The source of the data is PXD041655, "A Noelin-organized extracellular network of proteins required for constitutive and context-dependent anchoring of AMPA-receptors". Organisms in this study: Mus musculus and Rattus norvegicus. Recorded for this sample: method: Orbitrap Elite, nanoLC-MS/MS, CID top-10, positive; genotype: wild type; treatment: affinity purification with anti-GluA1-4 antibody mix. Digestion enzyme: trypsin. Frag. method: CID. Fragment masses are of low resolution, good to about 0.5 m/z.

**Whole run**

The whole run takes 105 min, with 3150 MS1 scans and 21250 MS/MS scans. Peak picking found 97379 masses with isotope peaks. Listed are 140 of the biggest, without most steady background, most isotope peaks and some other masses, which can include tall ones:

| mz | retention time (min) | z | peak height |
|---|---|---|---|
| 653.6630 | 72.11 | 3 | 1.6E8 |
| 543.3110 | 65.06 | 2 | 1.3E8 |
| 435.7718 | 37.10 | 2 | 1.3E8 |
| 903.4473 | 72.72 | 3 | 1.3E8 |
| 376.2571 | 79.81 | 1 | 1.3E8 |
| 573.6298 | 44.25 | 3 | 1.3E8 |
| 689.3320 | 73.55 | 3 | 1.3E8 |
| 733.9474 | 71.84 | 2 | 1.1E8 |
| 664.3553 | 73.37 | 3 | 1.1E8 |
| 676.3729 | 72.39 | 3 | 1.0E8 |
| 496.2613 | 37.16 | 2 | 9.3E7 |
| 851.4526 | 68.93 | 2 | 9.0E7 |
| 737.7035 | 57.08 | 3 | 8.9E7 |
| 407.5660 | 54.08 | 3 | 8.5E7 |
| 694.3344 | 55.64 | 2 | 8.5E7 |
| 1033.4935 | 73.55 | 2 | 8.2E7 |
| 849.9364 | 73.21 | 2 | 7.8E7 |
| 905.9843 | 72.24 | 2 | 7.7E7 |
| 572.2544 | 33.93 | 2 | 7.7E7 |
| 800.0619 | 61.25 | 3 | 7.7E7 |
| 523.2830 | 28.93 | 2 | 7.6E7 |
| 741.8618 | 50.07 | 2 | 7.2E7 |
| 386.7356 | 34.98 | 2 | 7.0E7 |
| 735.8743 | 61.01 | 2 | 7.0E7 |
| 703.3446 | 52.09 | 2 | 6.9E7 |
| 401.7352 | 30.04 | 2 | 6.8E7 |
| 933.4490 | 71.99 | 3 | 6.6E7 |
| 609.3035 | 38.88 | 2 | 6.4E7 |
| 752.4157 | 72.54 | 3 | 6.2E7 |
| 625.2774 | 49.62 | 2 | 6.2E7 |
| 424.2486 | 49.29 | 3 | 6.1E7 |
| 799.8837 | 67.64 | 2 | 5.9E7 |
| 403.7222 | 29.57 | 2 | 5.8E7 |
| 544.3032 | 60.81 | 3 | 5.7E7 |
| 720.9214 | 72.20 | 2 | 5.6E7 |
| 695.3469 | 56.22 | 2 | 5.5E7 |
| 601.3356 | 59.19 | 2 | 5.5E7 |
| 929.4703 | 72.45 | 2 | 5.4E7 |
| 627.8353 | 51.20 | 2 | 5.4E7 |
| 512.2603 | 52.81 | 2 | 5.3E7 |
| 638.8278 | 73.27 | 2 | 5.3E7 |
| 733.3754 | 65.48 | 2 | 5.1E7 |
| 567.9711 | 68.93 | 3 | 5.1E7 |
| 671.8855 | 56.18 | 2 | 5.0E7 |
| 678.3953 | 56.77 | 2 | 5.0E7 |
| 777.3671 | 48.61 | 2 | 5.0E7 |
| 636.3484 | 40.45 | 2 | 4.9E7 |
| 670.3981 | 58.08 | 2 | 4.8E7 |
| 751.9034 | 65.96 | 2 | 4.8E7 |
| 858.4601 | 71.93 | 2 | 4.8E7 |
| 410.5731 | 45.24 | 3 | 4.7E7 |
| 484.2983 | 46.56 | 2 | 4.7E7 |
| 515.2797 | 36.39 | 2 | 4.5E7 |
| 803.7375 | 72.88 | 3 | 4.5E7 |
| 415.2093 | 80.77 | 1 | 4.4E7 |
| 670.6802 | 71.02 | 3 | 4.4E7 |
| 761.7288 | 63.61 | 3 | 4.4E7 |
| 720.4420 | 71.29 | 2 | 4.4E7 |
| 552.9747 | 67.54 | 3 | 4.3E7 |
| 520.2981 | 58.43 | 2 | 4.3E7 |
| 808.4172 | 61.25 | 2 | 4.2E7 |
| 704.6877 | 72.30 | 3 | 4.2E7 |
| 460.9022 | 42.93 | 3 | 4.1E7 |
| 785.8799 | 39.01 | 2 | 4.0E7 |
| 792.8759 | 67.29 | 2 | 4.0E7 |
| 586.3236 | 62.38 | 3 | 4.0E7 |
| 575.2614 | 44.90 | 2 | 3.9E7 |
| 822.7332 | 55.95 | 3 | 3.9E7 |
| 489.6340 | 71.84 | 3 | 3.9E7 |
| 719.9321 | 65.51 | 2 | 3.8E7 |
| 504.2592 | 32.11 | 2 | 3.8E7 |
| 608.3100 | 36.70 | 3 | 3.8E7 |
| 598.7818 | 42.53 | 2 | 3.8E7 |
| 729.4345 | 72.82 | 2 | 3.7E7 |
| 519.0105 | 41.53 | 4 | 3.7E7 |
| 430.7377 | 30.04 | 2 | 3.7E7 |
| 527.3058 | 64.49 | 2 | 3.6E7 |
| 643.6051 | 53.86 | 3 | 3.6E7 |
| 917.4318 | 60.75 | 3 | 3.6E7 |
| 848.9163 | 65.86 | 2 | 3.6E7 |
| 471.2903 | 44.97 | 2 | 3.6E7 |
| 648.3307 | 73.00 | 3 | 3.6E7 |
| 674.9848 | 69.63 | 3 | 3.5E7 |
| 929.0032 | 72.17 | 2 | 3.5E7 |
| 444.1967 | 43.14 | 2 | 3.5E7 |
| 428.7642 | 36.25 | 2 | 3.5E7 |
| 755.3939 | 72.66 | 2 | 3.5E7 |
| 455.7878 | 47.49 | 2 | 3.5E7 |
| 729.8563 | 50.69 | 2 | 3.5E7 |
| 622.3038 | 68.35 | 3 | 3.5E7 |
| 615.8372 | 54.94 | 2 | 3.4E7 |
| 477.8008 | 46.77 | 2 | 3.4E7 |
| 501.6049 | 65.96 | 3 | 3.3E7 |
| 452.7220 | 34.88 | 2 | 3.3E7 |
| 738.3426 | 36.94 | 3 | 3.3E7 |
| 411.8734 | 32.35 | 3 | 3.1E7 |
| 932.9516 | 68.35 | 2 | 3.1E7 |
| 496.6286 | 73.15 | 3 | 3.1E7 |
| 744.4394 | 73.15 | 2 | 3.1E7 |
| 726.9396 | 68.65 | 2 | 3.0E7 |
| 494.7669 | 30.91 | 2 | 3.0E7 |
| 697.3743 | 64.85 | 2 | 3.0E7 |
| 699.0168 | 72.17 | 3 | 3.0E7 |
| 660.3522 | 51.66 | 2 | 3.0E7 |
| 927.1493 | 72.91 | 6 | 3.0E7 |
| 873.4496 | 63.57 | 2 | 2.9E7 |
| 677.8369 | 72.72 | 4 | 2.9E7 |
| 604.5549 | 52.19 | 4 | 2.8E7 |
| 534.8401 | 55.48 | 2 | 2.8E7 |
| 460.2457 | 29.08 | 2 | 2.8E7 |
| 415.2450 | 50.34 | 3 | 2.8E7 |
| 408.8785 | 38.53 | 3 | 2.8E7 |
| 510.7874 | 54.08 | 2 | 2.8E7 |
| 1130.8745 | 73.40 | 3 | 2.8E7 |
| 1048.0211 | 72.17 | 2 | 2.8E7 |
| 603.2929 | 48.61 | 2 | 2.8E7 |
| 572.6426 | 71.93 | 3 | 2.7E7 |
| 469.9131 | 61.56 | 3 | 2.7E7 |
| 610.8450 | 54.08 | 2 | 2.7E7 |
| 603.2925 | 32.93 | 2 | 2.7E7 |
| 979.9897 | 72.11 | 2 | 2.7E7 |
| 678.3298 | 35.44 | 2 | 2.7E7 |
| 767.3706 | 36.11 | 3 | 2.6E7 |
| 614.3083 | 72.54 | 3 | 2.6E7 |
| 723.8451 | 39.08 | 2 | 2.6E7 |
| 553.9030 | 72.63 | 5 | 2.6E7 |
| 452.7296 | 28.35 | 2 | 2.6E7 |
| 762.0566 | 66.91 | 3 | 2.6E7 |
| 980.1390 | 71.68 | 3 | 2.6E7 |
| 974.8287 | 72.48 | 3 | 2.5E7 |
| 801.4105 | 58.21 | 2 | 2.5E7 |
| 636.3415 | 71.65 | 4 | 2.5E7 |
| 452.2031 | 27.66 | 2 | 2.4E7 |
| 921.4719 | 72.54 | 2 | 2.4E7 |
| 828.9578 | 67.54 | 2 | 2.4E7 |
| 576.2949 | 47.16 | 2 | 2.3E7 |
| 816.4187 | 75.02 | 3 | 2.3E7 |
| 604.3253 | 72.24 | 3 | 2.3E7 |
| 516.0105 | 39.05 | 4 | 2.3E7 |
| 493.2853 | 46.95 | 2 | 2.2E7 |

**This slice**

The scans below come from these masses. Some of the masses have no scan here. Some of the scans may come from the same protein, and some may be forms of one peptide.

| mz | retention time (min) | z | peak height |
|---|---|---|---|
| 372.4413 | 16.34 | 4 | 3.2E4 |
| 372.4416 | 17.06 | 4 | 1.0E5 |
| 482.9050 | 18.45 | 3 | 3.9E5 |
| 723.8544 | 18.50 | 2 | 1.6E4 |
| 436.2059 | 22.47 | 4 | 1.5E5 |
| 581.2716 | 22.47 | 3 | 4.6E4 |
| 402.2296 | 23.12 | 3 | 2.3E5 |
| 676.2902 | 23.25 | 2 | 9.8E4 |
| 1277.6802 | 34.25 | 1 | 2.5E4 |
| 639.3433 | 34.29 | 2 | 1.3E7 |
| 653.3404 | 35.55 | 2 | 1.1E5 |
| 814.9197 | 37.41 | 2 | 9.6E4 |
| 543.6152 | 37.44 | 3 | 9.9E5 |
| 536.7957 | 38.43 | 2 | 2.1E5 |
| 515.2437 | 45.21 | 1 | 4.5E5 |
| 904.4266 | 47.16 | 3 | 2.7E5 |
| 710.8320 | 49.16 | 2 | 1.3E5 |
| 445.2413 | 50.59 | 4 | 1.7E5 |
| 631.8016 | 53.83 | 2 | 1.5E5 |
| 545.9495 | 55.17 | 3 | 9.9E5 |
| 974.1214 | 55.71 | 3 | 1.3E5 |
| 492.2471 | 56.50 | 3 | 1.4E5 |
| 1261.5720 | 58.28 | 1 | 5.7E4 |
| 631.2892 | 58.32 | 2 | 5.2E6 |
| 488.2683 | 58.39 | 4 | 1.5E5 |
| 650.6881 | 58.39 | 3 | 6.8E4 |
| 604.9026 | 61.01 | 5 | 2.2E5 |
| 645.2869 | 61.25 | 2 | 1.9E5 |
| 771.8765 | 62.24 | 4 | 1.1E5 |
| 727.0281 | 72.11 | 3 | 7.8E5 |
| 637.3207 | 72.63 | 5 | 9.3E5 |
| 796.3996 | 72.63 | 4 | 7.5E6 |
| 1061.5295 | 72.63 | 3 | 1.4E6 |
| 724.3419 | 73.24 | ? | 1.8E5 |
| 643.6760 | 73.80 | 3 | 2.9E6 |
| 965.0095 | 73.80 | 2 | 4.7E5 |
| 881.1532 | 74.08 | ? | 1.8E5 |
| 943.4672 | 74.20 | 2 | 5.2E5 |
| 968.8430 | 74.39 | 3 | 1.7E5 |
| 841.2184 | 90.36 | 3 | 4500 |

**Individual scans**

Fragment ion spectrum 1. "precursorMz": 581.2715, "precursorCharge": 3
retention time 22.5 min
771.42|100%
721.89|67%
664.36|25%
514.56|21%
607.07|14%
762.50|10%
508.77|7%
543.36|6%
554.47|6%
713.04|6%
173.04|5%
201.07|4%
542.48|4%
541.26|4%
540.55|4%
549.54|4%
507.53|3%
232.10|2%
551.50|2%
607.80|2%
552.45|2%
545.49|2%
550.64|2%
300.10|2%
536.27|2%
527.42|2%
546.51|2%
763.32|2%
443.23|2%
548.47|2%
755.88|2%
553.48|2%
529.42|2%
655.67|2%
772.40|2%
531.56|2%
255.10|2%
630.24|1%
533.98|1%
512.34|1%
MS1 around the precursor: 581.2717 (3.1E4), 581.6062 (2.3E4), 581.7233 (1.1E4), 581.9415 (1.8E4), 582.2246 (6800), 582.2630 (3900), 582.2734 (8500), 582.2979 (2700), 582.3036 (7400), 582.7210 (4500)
Candidate peptides:
* SLVDNGAATDHADKN[Deamidated]GR - fairly confident, 90%
Assignments: 173.04 [a2], 201.07 [b2], 232.10 [y2], 300.10 [b3], 514.56 [y15^3], 541.26 [b11^2], 543.36 [y10^2], 607.07 [y12^2], 664.36 [y13^2], 721.89 [y14^2], 762.50 [y15-18^2], 771.42 [y15^2]

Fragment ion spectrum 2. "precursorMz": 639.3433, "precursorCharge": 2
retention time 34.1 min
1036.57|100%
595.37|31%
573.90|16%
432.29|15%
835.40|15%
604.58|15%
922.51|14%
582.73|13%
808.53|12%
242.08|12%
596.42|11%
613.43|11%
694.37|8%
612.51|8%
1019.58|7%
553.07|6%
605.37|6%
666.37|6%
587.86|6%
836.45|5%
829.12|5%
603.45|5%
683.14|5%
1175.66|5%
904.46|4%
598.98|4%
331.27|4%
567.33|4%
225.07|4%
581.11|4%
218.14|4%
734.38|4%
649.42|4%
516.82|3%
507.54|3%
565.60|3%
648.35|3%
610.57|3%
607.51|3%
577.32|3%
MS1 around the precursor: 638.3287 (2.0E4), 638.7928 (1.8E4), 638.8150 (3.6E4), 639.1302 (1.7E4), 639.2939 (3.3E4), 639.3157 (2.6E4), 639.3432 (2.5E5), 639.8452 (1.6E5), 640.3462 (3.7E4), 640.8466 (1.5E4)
Candidate peptides:
* LQNNNVYTIAK - confident, 99%
Assignments: 218.14 [y2], 225.07 [b2-17], 242.08 [b2], 331.27 [y3], 432.29 [y4], 567.33 [b5-17], 573.90 [y10-18^2], 577.32 [y5-18], 582.73 [y10^2], 595.37 [y5], 596.42 [y5 isotope], 666.37 [b6-17], 694.37 [y6], 808.53 [y7], 904.46 [y8-18], 922.51 [y8], 1019.58 [y9-17], 1036.57 [y9]

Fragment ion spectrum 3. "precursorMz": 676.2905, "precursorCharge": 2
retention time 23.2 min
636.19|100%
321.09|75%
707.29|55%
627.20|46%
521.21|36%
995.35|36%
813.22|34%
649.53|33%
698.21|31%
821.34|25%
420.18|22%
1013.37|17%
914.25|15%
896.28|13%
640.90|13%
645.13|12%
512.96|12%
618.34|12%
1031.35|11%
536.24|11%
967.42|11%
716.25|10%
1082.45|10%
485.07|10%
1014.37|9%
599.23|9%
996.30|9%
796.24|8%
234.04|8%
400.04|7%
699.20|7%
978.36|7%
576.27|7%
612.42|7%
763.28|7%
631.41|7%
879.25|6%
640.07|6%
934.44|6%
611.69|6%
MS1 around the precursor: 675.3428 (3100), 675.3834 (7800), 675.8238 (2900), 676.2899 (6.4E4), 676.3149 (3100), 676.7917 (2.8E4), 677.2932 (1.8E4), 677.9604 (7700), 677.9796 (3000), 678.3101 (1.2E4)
Candidate peptides:
* EC[Trioxidation]HLNADTVSSK - fairly confident, 90%
Assignments: 234.04 [y2], 321.09 [y3], 400.04 [b3-18], 420.18 [y4], 521.21 [y5], 536.24 [y10^2], 611.69 [y11^2], 618.34 [y6-18], 627.20 [b5-18], 636.19 [y6], 645.13 [b5], 698.21 [b6-18], 707.29 [y7], 716.25 [b6], 813.22 [b7-18], 821.34 [y8], 914.25 [b8-18], 934.44 [y9], 1013.37 [b9-18], 1014.37 [b9-18 isotope], 1031.35 [b9]

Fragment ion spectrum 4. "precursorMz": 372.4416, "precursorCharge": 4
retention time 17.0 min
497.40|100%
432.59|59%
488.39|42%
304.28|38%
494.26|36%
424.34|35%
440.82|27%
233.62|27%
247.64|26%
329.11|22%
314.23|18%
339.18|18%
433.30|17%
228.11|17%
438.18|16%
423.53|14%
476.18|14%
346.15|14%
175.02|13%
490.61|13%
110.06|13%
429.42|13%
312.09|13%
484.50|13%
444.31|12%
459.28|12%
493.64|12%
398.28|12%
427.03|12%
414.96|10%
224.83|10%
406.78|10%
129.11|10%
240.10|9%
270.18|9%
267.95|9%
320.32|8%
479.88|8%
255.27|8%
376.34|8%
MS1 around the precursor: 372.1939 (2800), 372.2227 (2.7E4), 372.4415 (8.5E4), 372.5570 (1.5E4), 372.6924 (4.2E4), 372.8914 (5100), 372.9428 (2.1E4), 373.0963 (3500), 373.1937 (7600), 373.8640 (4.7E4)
Candidate peptides:
* RAEHEQEYIRR - confident, 99%
Assignments: 110.06 [Imm-H], 129.11 [a1], 175.02 [y1], 228.11 [b2], 247.64 [b4^2], 304.28 [y4^2], 312.09 [b5^2], 329.11 [a3], 339.18 [b3-18], 376.34 [b6^2], 432.59 [y6^2], 440.82 [b7^2], 444.31 [y3], 476.18 [b4-18], 494.26 [b4], 497.40 [y7^2]

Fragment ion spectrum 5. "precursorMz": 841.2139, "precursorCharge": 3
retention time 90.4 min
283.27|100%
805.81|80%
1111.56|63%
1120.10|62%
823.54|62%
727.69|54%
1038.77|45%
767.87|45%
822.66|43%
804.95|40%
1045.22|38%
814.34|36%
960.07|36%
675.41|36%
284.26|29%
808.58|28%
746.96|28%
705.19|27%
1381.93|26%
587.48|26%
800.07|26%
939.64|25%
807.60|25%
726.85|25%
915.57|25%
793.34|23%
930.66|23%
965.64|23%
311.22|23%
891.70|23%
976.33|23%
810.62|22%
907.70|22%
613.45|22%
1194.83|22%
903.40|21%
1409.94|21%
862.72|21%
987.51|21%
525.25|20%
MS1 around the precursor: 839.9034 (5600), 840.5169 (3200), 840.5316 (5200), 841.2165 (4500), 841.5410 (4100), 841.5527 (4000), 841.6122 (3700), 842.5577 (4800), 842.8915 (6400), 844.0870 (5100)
Candidate peptides: unassigned

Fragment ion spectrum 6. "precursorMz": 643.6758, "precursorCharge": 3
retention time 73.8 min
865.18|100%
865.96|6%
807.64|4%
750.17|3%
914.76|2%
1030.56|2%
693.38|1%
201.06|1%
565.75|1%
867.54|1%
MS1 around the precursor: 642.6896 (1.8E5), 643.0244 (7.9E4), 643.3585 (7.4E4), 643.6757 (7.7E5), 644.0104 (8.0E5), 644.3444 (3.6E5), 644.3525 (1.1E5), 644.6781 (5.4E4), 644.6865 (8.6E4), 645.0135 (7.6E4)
Candidate peptides:
* TVDDLEIIYDELLHIK - fairly confident, 90%
Assignments: 201.06 [b2], 750.17 [y12^2], 807.64 [y13^2], 865.18 [y14^2], 867.54 [y7], 914.76 [y15^2], 1030.56 [y8]

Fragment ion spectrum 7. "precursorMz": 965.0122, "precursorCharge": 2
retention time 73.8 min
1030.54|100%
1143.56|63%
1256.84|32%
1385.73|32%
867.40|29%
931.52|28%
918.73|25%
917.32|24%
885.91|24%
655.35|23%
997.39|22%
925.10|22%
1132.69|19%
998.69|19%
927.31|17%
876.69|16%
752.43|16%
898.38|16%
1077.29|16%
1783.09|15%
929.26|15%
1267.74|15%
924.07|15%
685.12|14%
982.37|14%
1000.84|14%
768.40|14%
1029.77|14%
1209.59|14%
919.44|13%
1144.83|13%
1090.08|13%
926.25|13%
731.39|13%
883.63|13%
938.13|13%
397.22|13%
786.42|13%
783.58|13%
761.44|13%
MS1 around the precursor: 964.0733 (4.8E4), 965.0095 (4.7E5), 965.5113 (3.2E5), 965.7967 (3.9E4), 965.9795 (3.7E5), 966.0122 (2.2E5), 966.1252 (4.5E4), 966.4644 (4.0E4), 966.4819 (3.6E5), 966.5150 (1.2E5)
Candidate peptides:
* TVDDLEIIYDELLHIK - confident, 99%
Assignments: 397.22 [y3], 655.35 [b6-18], 752.43 [y6], 768.40 [b7-18], 786.42 [b7], 867.40 [y7], 1030.54 [y8], 1143.56 [y9], 1256.84 [y10], 1385.73 [y11], 1783.09 [b15]

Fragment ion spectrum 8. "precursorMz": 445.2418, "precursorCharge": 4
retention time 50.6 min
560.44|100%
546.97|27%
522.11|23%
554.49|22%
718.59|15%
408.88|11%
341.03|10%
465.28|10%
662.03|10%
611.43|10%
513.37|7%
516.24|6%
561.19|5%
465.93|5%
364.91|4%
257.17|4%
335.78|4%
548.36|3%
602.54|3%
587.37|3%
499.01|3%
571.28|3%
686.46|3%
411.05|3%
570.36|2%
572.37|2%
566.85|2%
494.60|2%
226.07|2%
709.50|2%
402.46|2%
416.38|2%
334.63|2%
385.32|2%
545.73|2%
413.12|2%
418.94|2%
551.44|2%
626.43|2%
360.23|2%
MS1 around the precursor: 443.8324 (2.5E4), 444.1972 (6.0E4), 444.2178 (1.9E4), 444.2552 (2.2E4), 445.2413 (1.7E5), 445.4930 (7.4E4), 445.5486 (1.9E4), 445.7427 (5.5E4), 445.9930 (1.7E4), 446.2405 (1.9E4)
Candidate peptides:
* VDKITEYLC[Propionamide]EPLRK - leaning, 75%
Assignments: 408.88 [y6^2], 465.28 [y7^2], 513.37 [y4], 522.11 [y12^3], 546.97 [y8^2], 554.49 [y13-18^3], 611.43 [y9^2], 662.03 [y10^2], 686.46 [b6], 718.59 [y11^2]

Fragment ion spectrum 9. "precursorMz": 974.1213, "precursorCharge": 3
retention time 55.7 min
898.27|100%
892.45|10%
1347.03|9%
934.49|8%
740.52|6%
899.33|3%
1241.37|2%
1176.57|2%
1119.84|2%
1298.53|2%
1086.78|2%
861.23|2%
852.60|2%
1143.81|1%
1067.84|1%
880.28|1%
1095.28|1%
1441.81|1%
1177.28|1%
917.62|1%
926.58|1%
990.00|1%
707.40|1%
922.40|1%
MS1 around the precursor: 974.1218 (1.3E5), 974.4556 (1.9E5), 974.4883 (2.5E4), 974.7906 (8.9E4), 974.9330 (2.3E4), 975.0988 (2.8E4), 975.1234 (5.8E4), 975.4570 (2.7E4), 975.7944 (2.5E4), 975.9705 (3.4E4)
Candidate peptides:
* DIPNENELQFQIKEC[Trioxidation]HLNADTVSSK - doubtful, 35%
Assignments: 740.52 [y13^2], 892.45 [y23-18^3 or y23-17^3], 898.27 [y23^3], 1119.84 [y19^2], 1176.57 [y20^2], 1241.37 [y21^2], 1347.03 [y23^2]

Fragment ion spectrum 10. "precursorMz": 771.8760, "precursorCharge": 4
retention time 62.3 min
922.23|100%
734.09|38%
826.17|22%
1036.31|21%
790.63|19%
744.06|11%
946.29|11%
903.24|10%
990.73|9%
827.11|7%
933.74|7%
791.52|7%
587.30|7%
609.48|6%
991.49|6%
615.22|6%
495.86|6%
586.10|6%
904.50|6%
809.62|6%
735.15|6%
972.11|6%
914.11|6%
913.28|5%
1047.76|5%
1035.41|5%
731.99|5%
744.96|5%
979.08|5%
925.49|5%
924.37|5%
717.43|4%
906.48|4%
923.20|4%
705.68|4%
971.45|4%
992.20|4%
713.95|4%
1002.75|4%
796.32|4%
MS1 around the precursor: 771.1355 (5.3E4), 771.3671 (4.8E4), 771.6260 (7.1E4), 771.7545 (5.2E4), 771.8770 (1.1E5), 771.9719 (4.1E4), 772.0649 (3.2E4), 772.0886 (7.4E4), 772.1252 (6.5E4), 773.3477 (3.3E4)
Candidate peptides:
* GAC[Carbamidomethyl]DSREDVLDSQALPIGELDSAHSIVTK selected as M+1 - fairly confident, 90%
Assignments: 734.09 [y14^2], 744.06 [b14-18^2], 790.63 [y15^2], 826.17 [y16^2], 946.29 [b27^3], 990.73 [y19^2 or b9], 1047.76 [y20^2]

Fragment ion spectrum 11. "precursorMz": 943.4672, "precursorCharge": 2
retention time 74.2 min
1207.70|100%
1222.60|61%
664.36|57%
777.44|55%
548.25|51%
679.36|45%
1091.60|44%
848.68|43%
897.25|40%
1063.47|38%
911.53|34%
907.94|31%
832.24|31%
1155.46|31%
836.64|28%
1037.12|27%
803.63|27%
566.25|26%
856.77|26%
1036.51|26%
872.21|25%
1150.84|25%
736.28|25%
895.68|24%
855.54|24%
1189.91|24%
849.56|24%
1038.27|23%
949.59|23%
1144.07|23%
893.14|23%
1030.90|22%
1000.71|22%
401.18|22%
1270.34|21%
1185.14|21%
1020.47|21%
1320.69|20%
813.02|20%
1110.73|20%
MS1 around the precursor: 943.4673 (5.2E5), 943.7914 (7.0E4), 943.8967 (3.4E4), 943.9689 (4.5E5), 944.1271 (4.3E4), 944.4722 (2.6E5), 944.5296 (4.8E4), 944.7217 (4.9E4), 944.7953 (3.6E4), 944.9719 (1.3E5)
Candidate peptides:
* [Formyl]-M[Oxidation]AATFIGNSTAIQELFK - leaning, 80%
* M[Oxidation]AAT[Formyl]FIGNSTAIQELFK - doubtful, 10%
These differ only in where the modification sits.
Assignments, taking the likeliest candidate: 401.18 [b4-18], 548.25 [b5-18], 566.25 [b5], 664.36 [y5], 679.36 [b6], 736.28 [b7], 777.44 [y6], 848.68 [y7], 849.56 [y7 isotope], 949.59 [y8], 1020.47 [b10-18], 1036.51 [y9], 1207.70 [y11], 1222.60 [b12], 1320.69 [y12]

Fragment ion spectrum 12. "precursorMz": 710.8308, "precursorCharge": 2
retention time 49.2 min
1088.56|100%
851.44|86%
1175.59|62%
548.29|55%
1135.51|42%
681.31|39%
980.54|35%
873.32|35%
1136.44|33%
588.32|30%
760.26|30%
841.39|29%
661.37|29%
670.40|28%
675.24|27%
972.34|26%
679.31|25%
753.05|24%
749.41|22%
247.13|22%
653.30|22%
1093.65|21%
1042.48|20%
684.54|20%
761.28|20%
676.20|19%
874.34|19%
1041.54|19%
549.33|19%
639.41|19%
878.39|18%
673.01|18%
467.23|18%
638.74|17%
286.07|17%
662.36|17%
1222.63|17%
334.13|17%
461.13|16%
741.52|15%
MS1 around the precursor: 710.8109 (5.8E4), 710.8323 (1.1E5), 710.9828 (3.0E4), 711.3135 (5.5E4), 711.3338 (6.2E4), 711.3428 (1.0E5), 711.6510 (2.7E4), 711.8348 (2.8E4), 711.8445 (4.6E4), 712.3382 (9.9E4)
Candidate peptides: unknown

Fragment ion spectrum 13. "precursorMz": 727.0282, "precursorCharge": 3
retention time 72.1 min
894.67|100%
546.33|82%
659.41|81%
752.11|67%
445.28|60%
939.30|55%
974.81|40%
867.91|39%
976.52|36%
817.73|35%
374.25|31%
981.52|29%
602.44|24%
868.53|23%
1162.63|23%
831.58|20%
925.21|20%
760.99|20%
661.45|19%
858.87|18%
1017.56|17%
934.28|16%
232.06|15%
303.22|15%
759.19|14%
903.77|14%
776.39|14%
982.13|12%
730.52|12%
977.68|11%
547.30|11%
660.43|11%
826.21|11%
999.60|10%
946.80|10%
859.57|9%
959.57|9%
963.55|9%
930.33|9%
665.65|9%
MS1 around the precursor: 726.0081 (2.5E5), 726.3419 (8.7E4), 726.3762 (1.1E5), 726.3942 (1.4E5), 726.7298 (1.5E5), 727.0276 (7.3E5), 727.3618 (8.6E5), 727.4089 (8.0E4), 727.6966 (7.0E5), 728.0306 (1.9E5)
Candidate peptides:
* AQINSFDSLWGETALTAAAGR - confident, 99%
Assignments: 232.06 [y2], 303.22 [y3], 374.25 [y4], 445.28 [y5], 546.33 [y6], 547.30 [y6 isotope], 602.44 [y12^2], 659.41 [y7], 660.43 [y7 isotope], 661.45 [b6], 730.52 [y8], 752.11 [b14-18^2], 760.99 [b14^2], 776.39 [b7], 817.73 [b15^2], 831.58 [y9], 858.87 [b16-18^2], 867.91 [b16^2], 894.67 [b17-18^2], 903.77 [b17^2], 925.21 [y18-18^2], 934.28 [y18^2], 939.30 [b18^2], 959.57 [b9-17], 974.81 [b19^2], 976.52 [b9], 977.68 [b9 isotope], 981.52 [y19-18^2], 999.60 [y11-18], 1017.56 [y11], 1162.63 [b10]

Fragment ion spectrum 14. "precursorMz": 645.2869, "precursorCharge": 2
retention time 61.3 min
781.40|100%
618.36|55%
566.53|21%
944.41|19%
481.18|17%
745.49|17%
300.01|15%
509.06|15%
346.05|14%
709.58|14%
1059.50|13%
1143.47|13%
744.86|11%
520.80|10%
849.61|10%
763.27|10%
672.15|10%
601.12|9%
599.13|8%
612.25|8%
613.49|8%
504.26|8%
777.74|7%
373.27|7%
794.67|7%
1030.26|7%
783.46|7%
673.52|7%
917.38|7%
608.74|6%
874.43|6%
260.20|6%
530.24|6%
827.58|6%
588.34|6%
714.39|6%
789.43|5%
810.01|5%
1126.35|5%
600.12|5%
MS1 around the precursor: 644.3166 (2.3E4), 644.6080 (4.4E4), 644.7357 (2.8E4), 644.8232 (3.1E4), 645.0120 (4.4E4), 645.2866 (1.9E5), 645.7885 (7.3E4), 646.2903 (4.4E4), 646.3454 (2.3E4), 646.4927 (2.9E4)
Candidate peptides:
* [Formyl]-DSDYYNMLLK - leaning, 75%
* DS[Formyl]DYYNMLLK - doubtful, 10%
These differ only in where the modification sits.
Assignments, taking the likeliest candidate: 260.20 [y2], 346.05 [b3], 373.27 [y3], 481.18 [a4], 504.26 [y4], 509.06 [b4], 530.24 [y8^2], 618.36 [y5], 672.15 [b5], 781.40 [y6], 917.38 [b7], 944.41 [y7], 1030.26 [b8], 1059.50 [y8], 1126.35 [b9-17], 1143.47 [b9]

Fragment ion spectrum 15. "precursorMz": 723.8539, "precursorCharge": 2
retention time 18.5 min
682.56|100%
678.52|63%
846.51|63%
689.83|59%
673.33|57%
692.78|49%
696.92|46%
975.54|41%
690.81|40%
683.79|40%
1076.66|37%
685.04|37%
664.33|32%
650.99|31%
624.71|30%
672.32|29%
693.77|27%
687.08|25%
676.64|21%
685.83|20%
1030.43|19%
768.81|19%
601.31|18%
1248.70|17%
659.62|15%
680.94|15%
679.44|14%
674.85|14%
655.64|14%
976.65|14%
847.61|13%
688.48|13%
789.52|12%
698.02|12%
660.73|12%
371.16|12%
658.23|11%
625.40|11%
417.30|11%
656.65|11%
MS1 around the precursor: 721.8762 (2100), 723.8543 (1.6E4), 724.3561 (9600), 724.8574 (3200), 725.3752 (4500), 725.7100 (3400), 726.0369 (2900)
Candidate peptides:
* TPGDTEGATAEAAKK - confident, 99%
Assignments: 371.16 [b4], 417.30 [y4], 601.31 [b6], 650.99 [b14^2], 658.23 [b7], 673.33 [y14^2], 789.52 [y8], 846.51 [y9], 847.61 [y9 isotope], 975.54 [y10], 976.65 [y10 isotope], 1030.43 [b11], 1076.66 [y11], 1248.70 [y13]

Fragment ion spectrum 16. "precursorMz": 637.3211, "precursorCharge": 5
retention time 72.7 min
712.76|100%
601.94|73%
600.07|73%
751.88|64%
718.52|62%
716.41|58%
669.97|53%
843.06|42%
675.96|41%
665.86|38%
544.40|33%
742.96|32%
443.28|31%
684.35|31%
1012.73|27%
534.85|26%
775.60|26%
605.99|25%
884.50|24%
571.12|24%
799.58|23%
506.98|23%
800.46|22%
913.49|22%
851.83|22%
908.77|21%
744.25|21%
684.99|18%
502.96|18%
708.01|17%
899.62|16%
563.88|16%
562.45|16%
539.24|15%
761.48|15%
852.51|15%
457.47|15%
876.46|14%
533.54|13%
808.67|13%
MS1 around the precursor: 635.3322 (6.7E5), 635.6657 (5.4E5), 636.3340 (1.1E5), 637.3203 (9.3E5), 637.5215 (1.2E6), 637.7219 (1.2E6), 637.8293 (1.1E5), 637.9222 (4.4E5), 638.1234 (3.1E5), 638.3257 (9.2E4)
Candidate peptides:
* KPSETQELVQQVLSLATQDSDNPDLRDR - fairly confident, 90%
Assignments: 443.28 [y7^2], 457.47 [b8^2], 506.98 [b9^2], 544.40 [y9^2], 571.12 [b10^2], 601.94 [y10^2], 665.86 [y11^2], 684.35 [b12^2], 716.41 [y12^2], 775.60 [b14-18^2], 808.67 [y14^2], 851.83 [y15^2], 876.46 [b16^2], 913.49 [b8], 1012.73 [b9]

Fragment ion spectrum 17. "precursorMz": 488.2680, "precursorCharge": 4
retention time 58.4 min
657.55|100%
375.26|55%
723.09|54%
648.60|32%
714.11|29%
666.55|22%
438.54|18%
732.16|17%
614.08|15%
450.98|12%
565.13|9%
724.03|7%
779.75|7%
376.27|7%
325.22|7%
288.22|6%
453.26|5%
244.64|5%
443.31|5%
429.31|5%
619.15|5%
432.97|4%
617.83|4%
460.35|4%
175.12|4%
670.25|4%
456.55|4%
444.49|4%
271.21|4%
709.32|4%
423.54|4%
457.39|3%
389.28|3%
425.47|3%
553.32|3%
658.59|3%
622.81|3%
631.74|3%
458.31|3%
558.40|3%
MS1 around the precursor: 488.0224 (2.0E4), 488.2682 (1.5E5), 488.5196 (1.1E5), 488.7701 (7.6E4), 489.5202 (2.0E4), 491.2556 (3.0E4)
Candidate peptides:
* EQLLREPHLQSMLSLR - confident, 99%
Assignments: 175.12 [y1], 271.21 [y2-17], 288.22 [y2], 375.26 [y3], 376.27 [y3 isotope], 565.13 [y14^3], 614.08 [b10-18^2], 622.81 [b10^2], 657.55 [b11-18^2], 666.55 [b11^2], 723.09 [b12-18^2], 732.16 [b12^2]

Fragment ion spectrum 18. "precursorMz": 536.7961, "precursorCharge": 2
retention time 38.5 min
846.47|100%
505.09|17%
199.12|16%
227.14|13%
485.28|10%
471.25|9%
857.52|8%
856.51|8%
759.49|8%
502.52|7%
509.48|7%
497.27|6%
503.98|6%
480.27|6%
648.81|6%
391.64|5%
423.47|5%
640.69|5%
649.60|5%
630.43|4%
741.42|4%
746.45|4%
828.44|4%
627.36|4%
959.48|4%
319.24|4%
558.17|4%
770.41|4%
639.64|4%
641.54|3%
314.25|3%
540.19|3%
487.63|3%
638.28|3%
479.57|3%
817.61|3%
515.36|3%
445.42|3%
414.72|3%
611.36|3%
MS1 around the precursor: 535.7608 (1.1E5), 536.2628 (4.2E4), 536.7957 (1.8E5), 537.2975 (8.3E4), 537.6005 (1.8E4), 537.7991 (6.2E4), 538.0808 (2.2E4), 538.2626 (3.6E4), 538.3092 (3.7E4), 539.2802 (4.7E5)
Candidate peptides:
* LLST[Formyl]DPVTAK - fairly confident, 90%
Assignments: 199.12 [a2], 227.14 [b2], 314.25 [b3], 319.24 [y3], 471.25 [y9-18^2], 480.27 [y9^2], 497.27 [y5-18], 515.36 [y5], 540.19 [b5-18], 627.36 [a6], 630.43 [y6], 741.42 [y7-18], 759.49 [y7], 828.44 [y8-18], 846.47 [y8], 959.48 [y9]

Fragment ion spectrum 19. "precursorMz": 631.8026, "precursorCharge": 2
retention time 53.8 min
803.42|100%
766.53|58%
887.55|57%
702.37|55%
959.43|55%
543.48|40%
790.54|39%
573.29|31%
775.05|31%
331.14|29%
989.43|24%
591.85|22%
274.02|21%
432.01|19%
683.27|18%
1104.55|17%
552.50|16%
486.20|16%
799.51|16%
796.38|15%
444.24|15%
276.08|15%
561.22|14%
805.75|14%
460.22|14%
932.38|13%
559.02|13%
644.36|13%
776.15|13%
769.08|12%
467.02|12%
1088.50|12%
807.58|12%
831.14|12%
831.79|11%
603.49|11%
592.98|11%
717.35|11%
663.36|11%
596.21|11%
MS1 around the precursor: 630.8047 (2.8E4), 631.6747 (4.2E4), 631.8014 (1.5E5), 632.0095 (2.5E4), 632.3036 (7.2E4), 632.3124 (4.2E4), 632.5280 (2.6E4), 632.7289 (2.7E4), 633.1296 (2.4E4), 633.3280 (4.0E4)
Candidate peptides:
* SADWTEELGVR - confident, 99%
Assignments: 274.02 [b3 or y2], 331.14 [y3], 444.24 [y4], 460.22 [b4], 561.22 [b5], 573.29 [y5], 702.37 [y6], 803.42 [y7], 932.38 [b8], 989.43 [b9 or y8], 1088.50 [b10], 1104.55 [y9]

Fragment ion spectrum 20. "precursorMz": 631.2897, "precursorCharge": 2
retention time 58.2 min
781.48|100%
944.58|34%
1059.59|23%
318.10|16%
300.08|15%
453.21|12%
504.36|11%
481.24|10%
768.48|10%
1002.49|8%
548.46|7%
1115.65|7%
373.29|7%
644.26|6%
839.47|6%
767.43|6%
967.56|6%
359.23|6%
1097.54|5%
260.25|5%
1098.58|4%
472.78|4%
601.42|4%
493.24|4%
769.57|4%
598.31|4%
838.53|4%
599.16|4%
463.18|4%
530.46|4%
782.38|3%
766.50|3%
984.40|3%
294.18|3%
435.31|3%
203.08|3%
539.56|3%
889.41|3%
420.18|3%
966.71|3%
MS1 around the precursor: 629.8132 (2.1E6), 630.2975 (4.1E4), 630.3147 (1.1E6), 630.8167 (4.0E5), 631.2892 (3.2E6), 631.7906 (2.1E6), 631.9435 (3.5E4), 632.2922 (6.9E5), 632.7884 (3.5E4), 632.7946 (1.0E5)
Candidate peptides:
* DSDYYNMLLK - confident, 99%
Assignments: 203.08 [b2], 260.25 [y2], 300.08 [b3-18], 318.10 [b3], 373.29 [y3], 453.21 [a4], 463.18 [b4-18], 472.78 [y7^2], 481.24 [b4], 504.36 [y4], 530.46 [y8^2], 601.42 [y5-17], 644.26 [b5], 781.48 [y6], 782.38 [y6 isotope], 889.41 [b7], 944.58 [y7], 984.40 [b8-18], 1002.49 [b8], 1059.59 [y8], 1097.54 [b9-18], 1115.65 [b9]

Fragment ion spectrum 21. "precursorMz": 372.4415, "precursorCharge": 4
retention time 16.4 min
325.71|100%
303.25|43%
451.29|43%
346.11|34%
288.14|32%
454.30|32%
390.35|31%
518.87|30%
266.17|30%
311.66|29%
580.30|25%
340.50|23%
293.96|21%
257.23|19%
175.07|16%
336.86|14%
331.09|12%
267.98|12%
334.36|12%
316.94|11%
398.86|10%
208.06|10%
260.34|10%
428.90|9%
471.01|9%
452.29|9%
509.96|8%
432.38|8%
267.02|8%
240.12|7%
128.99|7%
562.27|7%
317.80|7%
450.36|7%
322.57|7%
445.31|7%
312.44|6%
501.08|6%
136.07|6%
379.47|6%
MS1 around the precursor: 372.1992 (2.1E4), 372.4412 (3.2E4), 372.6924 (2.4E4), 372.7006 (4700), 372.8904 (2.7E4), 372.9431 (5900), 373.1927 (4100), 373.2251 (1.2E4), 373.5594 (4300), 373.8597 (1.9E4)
Candidate peptides:
* RRAEHEQEYIR - confident, 99%
Assignments: 128.99 [a1], 136.07 [Imm-Y], 175.07 [y1], 257.23 [b4^2], 288.14 [y2], 303.25 [b7^3], 325.71 [b5^2 or y7^3], 390.35 [b6^2], 445.31 [b7-18^2], 451.29 [y3], 452.29 [y3 isotope], 454.30 [b7^2], 509.96 [b8-18^2], 518.87 [b8^2], 562.27 [y4-18], 580.30 [y4]

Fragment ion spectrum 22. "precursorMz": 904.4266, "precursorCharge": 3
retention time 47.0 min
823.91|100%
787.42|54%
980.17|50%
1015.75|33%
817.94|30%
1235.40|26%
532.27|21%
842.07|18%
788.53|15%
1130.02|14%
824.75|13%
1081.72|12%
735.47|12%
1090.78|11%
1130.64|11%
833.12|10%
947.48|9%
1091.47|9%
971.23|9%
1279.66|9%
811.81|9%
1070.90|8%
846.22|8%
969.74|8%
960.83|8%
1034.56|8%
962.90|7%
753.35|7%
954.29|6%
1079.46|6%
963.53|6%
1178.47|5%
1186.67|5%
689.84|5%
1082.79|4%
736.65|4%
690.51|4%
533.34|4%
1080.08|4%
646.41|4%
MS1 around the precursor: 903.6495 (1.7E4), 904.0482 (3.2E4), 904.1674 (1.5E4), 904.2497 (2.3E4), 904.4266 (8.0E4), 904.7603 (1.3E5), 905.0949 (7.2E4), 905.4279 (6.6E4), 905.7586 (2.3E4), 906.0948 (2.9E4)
Candidate peptides:
* ELPLTQAPSAHSSITSGSC[Carbamidomethyl]PGTPEMR - confident, 99%
Assignments: 532.27 [y4], 533.34 [y4 isotope], 690.51 [y6], 735.47 [b7-18], 736.65 [b7-18 isotope], 753.35 [b7], 787.42 [y7], 788.53 [y7 isotope], 823.91 [y24^3], 947.48 [y8], 962.90 [b19^2], 980.17 [y19^2], 1015.75 [y20^2], 1034.56 [y9], 1079.46 [y21^2], 1081.72 [b22-18^2], 1090.78 [b22^2], 1091.47 [y10], 1130.02 [y22^2], 1178.47 [y11], 1186.67 [y23^2], 1235.40 [y24^2], 1279.66 [y12]

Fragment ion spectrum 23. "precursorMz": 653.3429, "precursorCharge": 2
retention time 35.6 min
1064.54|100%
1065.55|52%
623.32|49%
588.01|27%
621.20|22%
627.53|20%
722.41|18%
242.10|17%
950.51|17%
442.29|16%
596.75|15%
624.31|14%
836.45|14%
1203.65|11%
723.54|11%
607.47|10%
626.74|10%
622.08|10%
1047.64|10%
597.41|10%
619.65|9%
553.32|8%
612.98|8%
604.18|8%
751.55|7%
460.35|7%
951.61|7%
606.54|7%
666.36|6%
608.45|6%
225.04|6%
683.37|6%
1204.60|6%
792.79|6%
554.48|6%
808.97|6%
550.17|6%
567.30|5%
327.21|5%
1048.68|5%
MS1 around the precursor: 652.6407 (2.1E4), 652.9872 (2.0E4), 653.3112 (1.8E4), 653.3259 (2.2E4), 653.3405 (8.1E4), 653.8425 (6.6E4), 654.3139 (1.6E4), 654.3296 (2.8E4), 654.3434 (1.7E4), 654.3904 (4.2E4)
Against scan 2, the neutral mass is about 28.00 Da heavier. The peaks in common include that scan's b2. Moved by the same mass: that scan's y4 to 460.35, y5 to 623.32, y6 to 722.41, y7 to 836.45, y8 to 950.51.
Candidate peptides:
* LQNNNVYT[Formyl]IAK - fairly confident, 85%
Assignments: 225.04 [b2-17], 242.10 [b2], 442.29 [y4-18 or a4], 460.35 [y4], 567.30 [b5-17], 588.01 [y10-18^2], 596.75 [y10^2], 623.32 [y5], 624.31 [y5 isotope], 666.36 [b6-17], 683.37 [b6], 722.41 [y6], 723.54 [y6 isotope], 836.45 [y7], 950.51 [y8], 951.61 [y8 isotope], 1064.54 [y9], 1065.55 [y9 isotope]

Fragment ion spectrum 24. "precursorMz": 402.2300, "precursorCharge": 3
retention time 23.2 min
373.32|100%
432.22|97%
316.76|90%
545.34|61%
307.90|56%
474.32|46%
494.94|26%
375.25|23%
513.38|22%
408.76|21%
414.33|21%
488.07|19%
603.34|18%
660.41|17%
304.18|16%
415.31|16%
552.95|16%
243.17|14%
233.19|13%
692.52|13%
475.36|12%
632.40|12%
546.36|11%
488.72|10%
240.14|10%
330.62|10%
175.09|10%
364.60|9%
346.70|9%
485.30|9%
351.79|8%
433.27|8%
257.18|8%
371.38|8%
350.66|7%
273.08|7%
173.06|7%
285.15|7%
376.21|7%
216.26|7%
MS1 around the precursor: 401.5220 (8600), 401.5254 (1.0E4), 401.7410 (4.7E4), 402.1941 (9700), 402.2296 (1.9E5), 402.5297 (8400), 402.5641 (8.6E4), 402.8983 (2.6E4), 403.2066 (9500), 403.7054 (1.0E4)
Candidate peptides:
* RKEVFIQER - confident, 99%
Assignments: 175.09 [y1], 273.08 [y4^2], 285.15 [b2], 304.18 [y2], 330.62 [b5^2], 346.70 [y5^2], 414.33 [b3], 432.22 [y3], 433.27 [y3 isotope], 513.38 [b4], 545.34 [y4], 546.36 [y4 isotope], 660.41 [b5], 692.52 [y5]

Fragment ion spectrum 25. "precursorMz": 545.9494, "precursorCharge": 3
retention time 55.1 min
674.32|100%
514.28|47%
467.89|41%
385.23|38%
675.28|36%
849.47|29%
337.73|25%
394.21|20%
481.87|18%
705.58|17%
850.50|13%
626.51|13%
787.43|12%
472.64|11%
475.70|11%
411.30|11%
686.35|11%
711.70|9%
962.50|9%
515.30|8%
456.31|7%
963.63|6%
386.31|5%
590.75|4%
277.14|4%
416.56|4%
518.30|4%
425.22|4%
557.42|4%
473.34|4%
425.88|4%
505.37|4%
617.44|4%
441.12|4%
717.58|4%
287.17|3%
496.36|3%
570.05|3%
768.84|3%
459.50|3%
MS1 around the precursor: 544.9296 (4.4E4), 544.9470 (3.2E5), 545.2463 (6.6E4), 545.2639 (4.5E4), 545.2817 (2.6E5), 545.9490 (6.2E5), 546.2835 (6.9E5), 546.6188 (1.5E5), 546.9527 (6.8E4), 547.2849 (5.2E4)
Candidate peptides:
* VDKITEYLC[Carbamidomethyl]EPLR - confident, 99%
Assignments: 337.73 [y5^2], 385.23 [y3], 386.31 [y3 isotope], 394.21 [y6^2], 425.22 [b7^2], 456.31 [b4], 475.70 [y7^2], 481.87 [b8^2], 496.36 [y4-18], 514.28 [y4], 515.30 [y4 isotope], 557.42 [b5], 590.75 [y9^2], 617.44 [b10-18^2], 626.51 [b10^2], 674.32 [y5], 675.28 [y5 isotope], 686.35 [b6], 711.70 [y11^2], 768.84 [y12^2], 787.43 [y6], 849.47 [b7], 850.50 [b7 isotope], 962.50 [b8], 963.63 [b8 isotope]

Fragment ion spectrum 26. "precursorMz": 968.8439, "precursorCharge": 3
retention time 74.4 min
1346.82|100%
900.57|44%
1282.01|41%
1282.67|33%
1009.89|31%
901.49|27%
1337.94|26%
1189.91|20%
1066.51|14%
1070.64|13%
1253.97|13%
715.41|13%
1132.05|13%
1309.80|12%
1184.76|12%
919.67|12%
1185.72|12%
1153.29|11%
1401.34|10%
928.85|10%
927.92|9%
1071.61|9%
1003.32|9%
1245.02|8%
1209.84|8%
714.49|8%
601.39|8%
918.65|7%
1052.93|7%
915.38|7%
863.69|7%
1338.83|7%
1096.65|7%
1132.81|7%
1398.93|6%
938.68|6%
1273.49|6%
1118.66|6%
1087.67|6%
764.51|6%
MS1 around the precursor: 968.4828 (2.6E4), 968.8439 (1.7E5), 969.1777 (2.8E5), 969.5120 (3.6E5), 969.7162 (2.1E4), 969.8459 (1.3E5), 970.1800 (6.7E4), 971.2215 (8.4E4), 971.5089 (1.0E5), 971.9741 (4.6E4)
Candidate peptides:
* NVEGQDMLYQSLKLTNGIWILAELR - confident, 99%
Assignments: 601.39 [y5], 714.49 [y6], 900.57 [y7], 901.49 [y7 isotope], 927.92 [y16^2], 1003.32 [b18^2], 1009.89 [y17^2], 1066.51 [y18^2], 1070.64 [y9], 1071.61 [y9 isotope], 1132.05 [y19^2], 1184.76 [y10], 1245.02 [b22^2], 1282.01 [y22^2], 1398.93 [y12]

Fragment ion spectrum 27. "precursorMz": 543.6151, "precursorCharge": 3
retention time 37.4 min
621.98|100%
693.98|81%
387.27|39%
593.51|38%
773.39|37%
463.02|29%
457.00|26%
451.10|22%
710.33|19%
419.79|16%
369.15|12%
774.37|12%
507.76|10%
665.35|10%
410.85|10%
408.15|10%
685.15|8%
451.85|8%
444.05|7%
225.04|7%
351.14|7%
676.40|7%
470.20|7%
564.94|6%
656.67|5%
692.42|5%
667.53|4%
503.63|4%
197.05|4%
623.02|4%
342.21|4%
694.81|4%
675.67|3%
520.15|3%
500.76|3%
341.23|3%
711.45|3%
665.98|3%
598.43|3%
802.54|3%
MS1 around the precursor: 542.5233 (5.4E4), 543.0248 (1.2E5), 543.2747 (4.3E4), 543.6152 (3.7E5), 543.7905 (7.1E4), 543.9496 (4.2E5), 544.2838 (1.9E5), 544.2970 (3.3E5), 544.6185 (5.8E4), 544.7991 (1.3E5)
Candidate peptides:
* ELGSGGNLKPWQSQK - confident, 99%
Assignments: 369.15 [b4-18], 387.27 [b4], 419.79 [b9-18^2], 451.10 [y7^2], 463.02 [y13^3], 507.76 [y8^2], 564.94 [y9^2], 593.51 [y10^2], 621.98 [y11^2], 665.35 [y12^2], 676.40 [y5], 685.15 [y13-18^2], 693.98 [y13^2], 710.33 [b8-18], 711.45 [b8-18 isotope], 773.39 [y6], 774.37 [y6 isotope]

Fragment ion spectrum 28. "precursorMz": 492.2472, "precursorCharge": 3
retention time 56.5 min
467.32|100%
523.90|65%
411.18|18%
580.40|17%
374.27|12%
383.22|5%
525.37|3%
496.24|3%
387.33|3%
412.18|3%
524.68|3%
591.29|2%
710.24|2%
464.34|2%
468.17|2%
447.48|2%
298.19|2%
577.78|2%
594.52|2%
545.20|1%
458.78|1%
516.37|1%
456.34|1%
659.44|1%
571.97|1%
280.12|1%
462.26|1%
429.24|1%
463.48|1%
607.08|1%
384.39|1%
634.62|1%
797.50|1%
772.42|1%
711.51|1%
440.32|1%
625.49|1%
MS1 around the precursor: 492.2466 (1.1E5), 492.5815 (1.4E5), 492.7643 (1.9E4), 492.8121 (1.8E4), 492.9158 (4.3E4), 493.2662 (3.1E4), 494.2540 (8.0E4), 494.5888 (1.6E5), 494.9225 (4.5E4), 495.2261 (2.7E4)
Candidate peptides:
* EWLIWREEGEK - confident, 99%
Assignments: 374.27 [y6^2], 387.33 [y9^3], 411.18 [b3-18], 412.18 [b3-18 isotope], 467.32 [y7^2], 523.90 [y8^2], 580.40 [y9^2], 591.29 [y5]

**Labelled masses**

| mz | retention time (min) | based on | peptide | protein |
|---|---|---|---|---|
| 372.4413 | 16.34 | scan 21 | RRAEHEQEYIR | Tnik |
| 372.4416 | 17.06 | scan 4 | RAEHEQEYIRR | Tnik |
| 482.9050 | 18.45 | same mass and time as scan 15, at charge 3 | TPGDTEGATAEAAKK | Cttnbp2 |
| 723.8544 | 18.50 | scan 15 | TPGDTEGATAEAAKK | Cttnbp2 |
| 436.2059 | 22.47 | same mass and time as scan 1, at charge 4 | SLVDNGAATDHADKN[Deamidated]GR | Tanc2 |
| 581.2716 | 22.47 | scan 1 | SLVDNGAATDHADKN[Deamidated]GR | Tanc2 |
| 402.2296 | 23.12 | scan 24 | RKEVFIQER | Cttnbp2 |
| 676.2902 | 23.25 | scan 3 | EC[Trioxidation]HLNADTVSSK | Ap2b1 |
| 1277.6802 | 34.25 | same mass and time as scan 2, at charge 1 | LQNNNVYTIAK | Ap2b1 |
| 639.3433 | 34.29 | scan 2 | LQNNNVYTIAK | Ap2b1 |
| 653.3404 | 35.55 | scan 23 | LQNNNVYT[Formyl]IAK | Ap2b1 |
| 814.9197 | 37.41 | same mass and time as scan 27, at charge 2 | ELGSGGNLKPWQSQK | Tanc2 |
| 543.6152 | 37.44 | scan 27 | ELGSGGNLKPWQSQK | Tanc2 |
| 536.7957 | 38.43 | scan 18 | LLST[Formyl]DPVTAK | Ap2b1 |
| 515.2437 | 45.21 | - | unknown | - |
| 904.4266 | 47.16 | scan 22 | ELPLTQAPSAHSSITSGSC[Carbamidomethyl]PGTPEMR | Tanc2 |
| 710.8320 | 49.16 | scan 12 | unknown | - |
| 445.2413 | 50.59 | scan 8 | VDKITEYLC[Propionamide]EPLRK (uncertain) | Ap2b1 (or a close relative), if the peptide is right |
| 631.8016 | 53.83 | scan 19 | SADWTEELGVR | Fmn2 |
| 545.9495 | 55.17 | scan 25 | VDKITEYLC[Carbamidomethyl]EPLR | Ap2b1 (or a close relative) |
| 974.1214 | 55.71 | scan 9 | DIPNENELQFQIKEC[Trioxidation]HLNADTVSSK (only a guess) | Ap2b1, if the peptide is right |
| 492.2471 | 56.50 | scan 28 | EWLIWREEGEK | Tanc2 |
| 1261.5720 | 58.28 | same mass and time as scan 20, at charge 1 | DSDYYNMLLK | Ap2b1 |
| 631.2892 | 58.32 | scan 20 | DSDYYNMLLK | Ap2b1 |
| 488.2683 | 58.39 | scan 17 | EQLLREPHLQSMLSLR | Tanc2 |
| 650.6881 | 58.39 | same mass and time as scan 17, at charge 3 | EQLLREPHLQSMLSLR | Tanc2 |
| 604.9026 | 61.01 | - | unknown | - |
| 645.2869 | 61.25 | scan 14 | [Formyl]-DSDYYNMLLK (site uncertain) | Ap2b1 |
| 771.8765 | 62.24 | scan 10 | GAC[Carbamidomethyl]DSREDVLDSQALPIGELDSAHSIVTK selected as M+1 | Fmn2 |
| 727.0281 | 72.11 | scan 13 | AQINSFDSLWGETALTAAAGR | Tanc2 |
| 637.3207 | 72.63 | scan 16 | KPSETQELVQQVLSLATQDSDNPDLRDR | Ap2b1 |
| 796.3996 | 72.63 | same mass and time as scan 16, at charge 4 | KPSETQELVQQVLSLATQDSDNPDLRDR | Ap2b1 |
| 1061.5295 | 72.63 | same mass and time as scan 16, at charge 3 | KPSETQELVQQVLSLATQDSDNPDLRDR | Ap2b1 |
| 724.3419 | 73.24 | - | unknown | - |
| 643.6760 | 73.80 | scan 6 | TVDDLEIIYDELLHIK | Rapgef4 |
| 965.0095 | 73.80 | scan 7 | TVDDLEIIYDELLHIK | Rapgef4 |
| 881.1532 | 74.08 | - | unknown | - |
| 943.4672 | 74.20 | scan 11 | [Formyl]-M[Oxidation]AATFIGNSTAIQELFK (site uncertain) | Tubb4a |
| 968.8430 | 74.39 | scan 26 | NVEGQDMLYQSLKLTNGIWILAELR | Ap2b1 |
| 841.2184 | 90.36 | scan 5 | unknown | - |

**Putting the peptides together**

- Scans 1, 13, 17, 22, 27 and 28: 6 peptides of Protein TANC2 (Tanc2, A2A690). These scans cover residues 204-218, 413-438, 490-505, 769-779, 1024-1044 and 1151-1167 of its 1994 residues.
- Scans 2, 3, 14, 16, 18, 20, 23, 25 and 26: 7 peptides of AP-2 complex subunit beta (Ap2b1, Q9DBG3). These scans cover residues 115-127, 273-282, 495-522, 529-538, 856-878 and 880-904 of its 937 residues. 1 of the peptides could also come from a close relative. Scans 8 and 9 may belong here too.
- Scans 4 and 21: 2 peptides of non-specific serine/threonine protein kinase (Tnik, B2RQ80). These scans cover residues 438-449 of its 1360 residues.
- Scans 10 and 19: 2 peptides of Formin-2 (Fmn2, Q9JL04). These scans cover residues 85-113 and 459-469 of its 1578 residues.
- Scans 15 and 24: 2 peptides of Cortactin-binding protein 2 (Cttnbp2, B9EJA2). These scans cover residues 15-29 and 66-74 of its 1648 residues.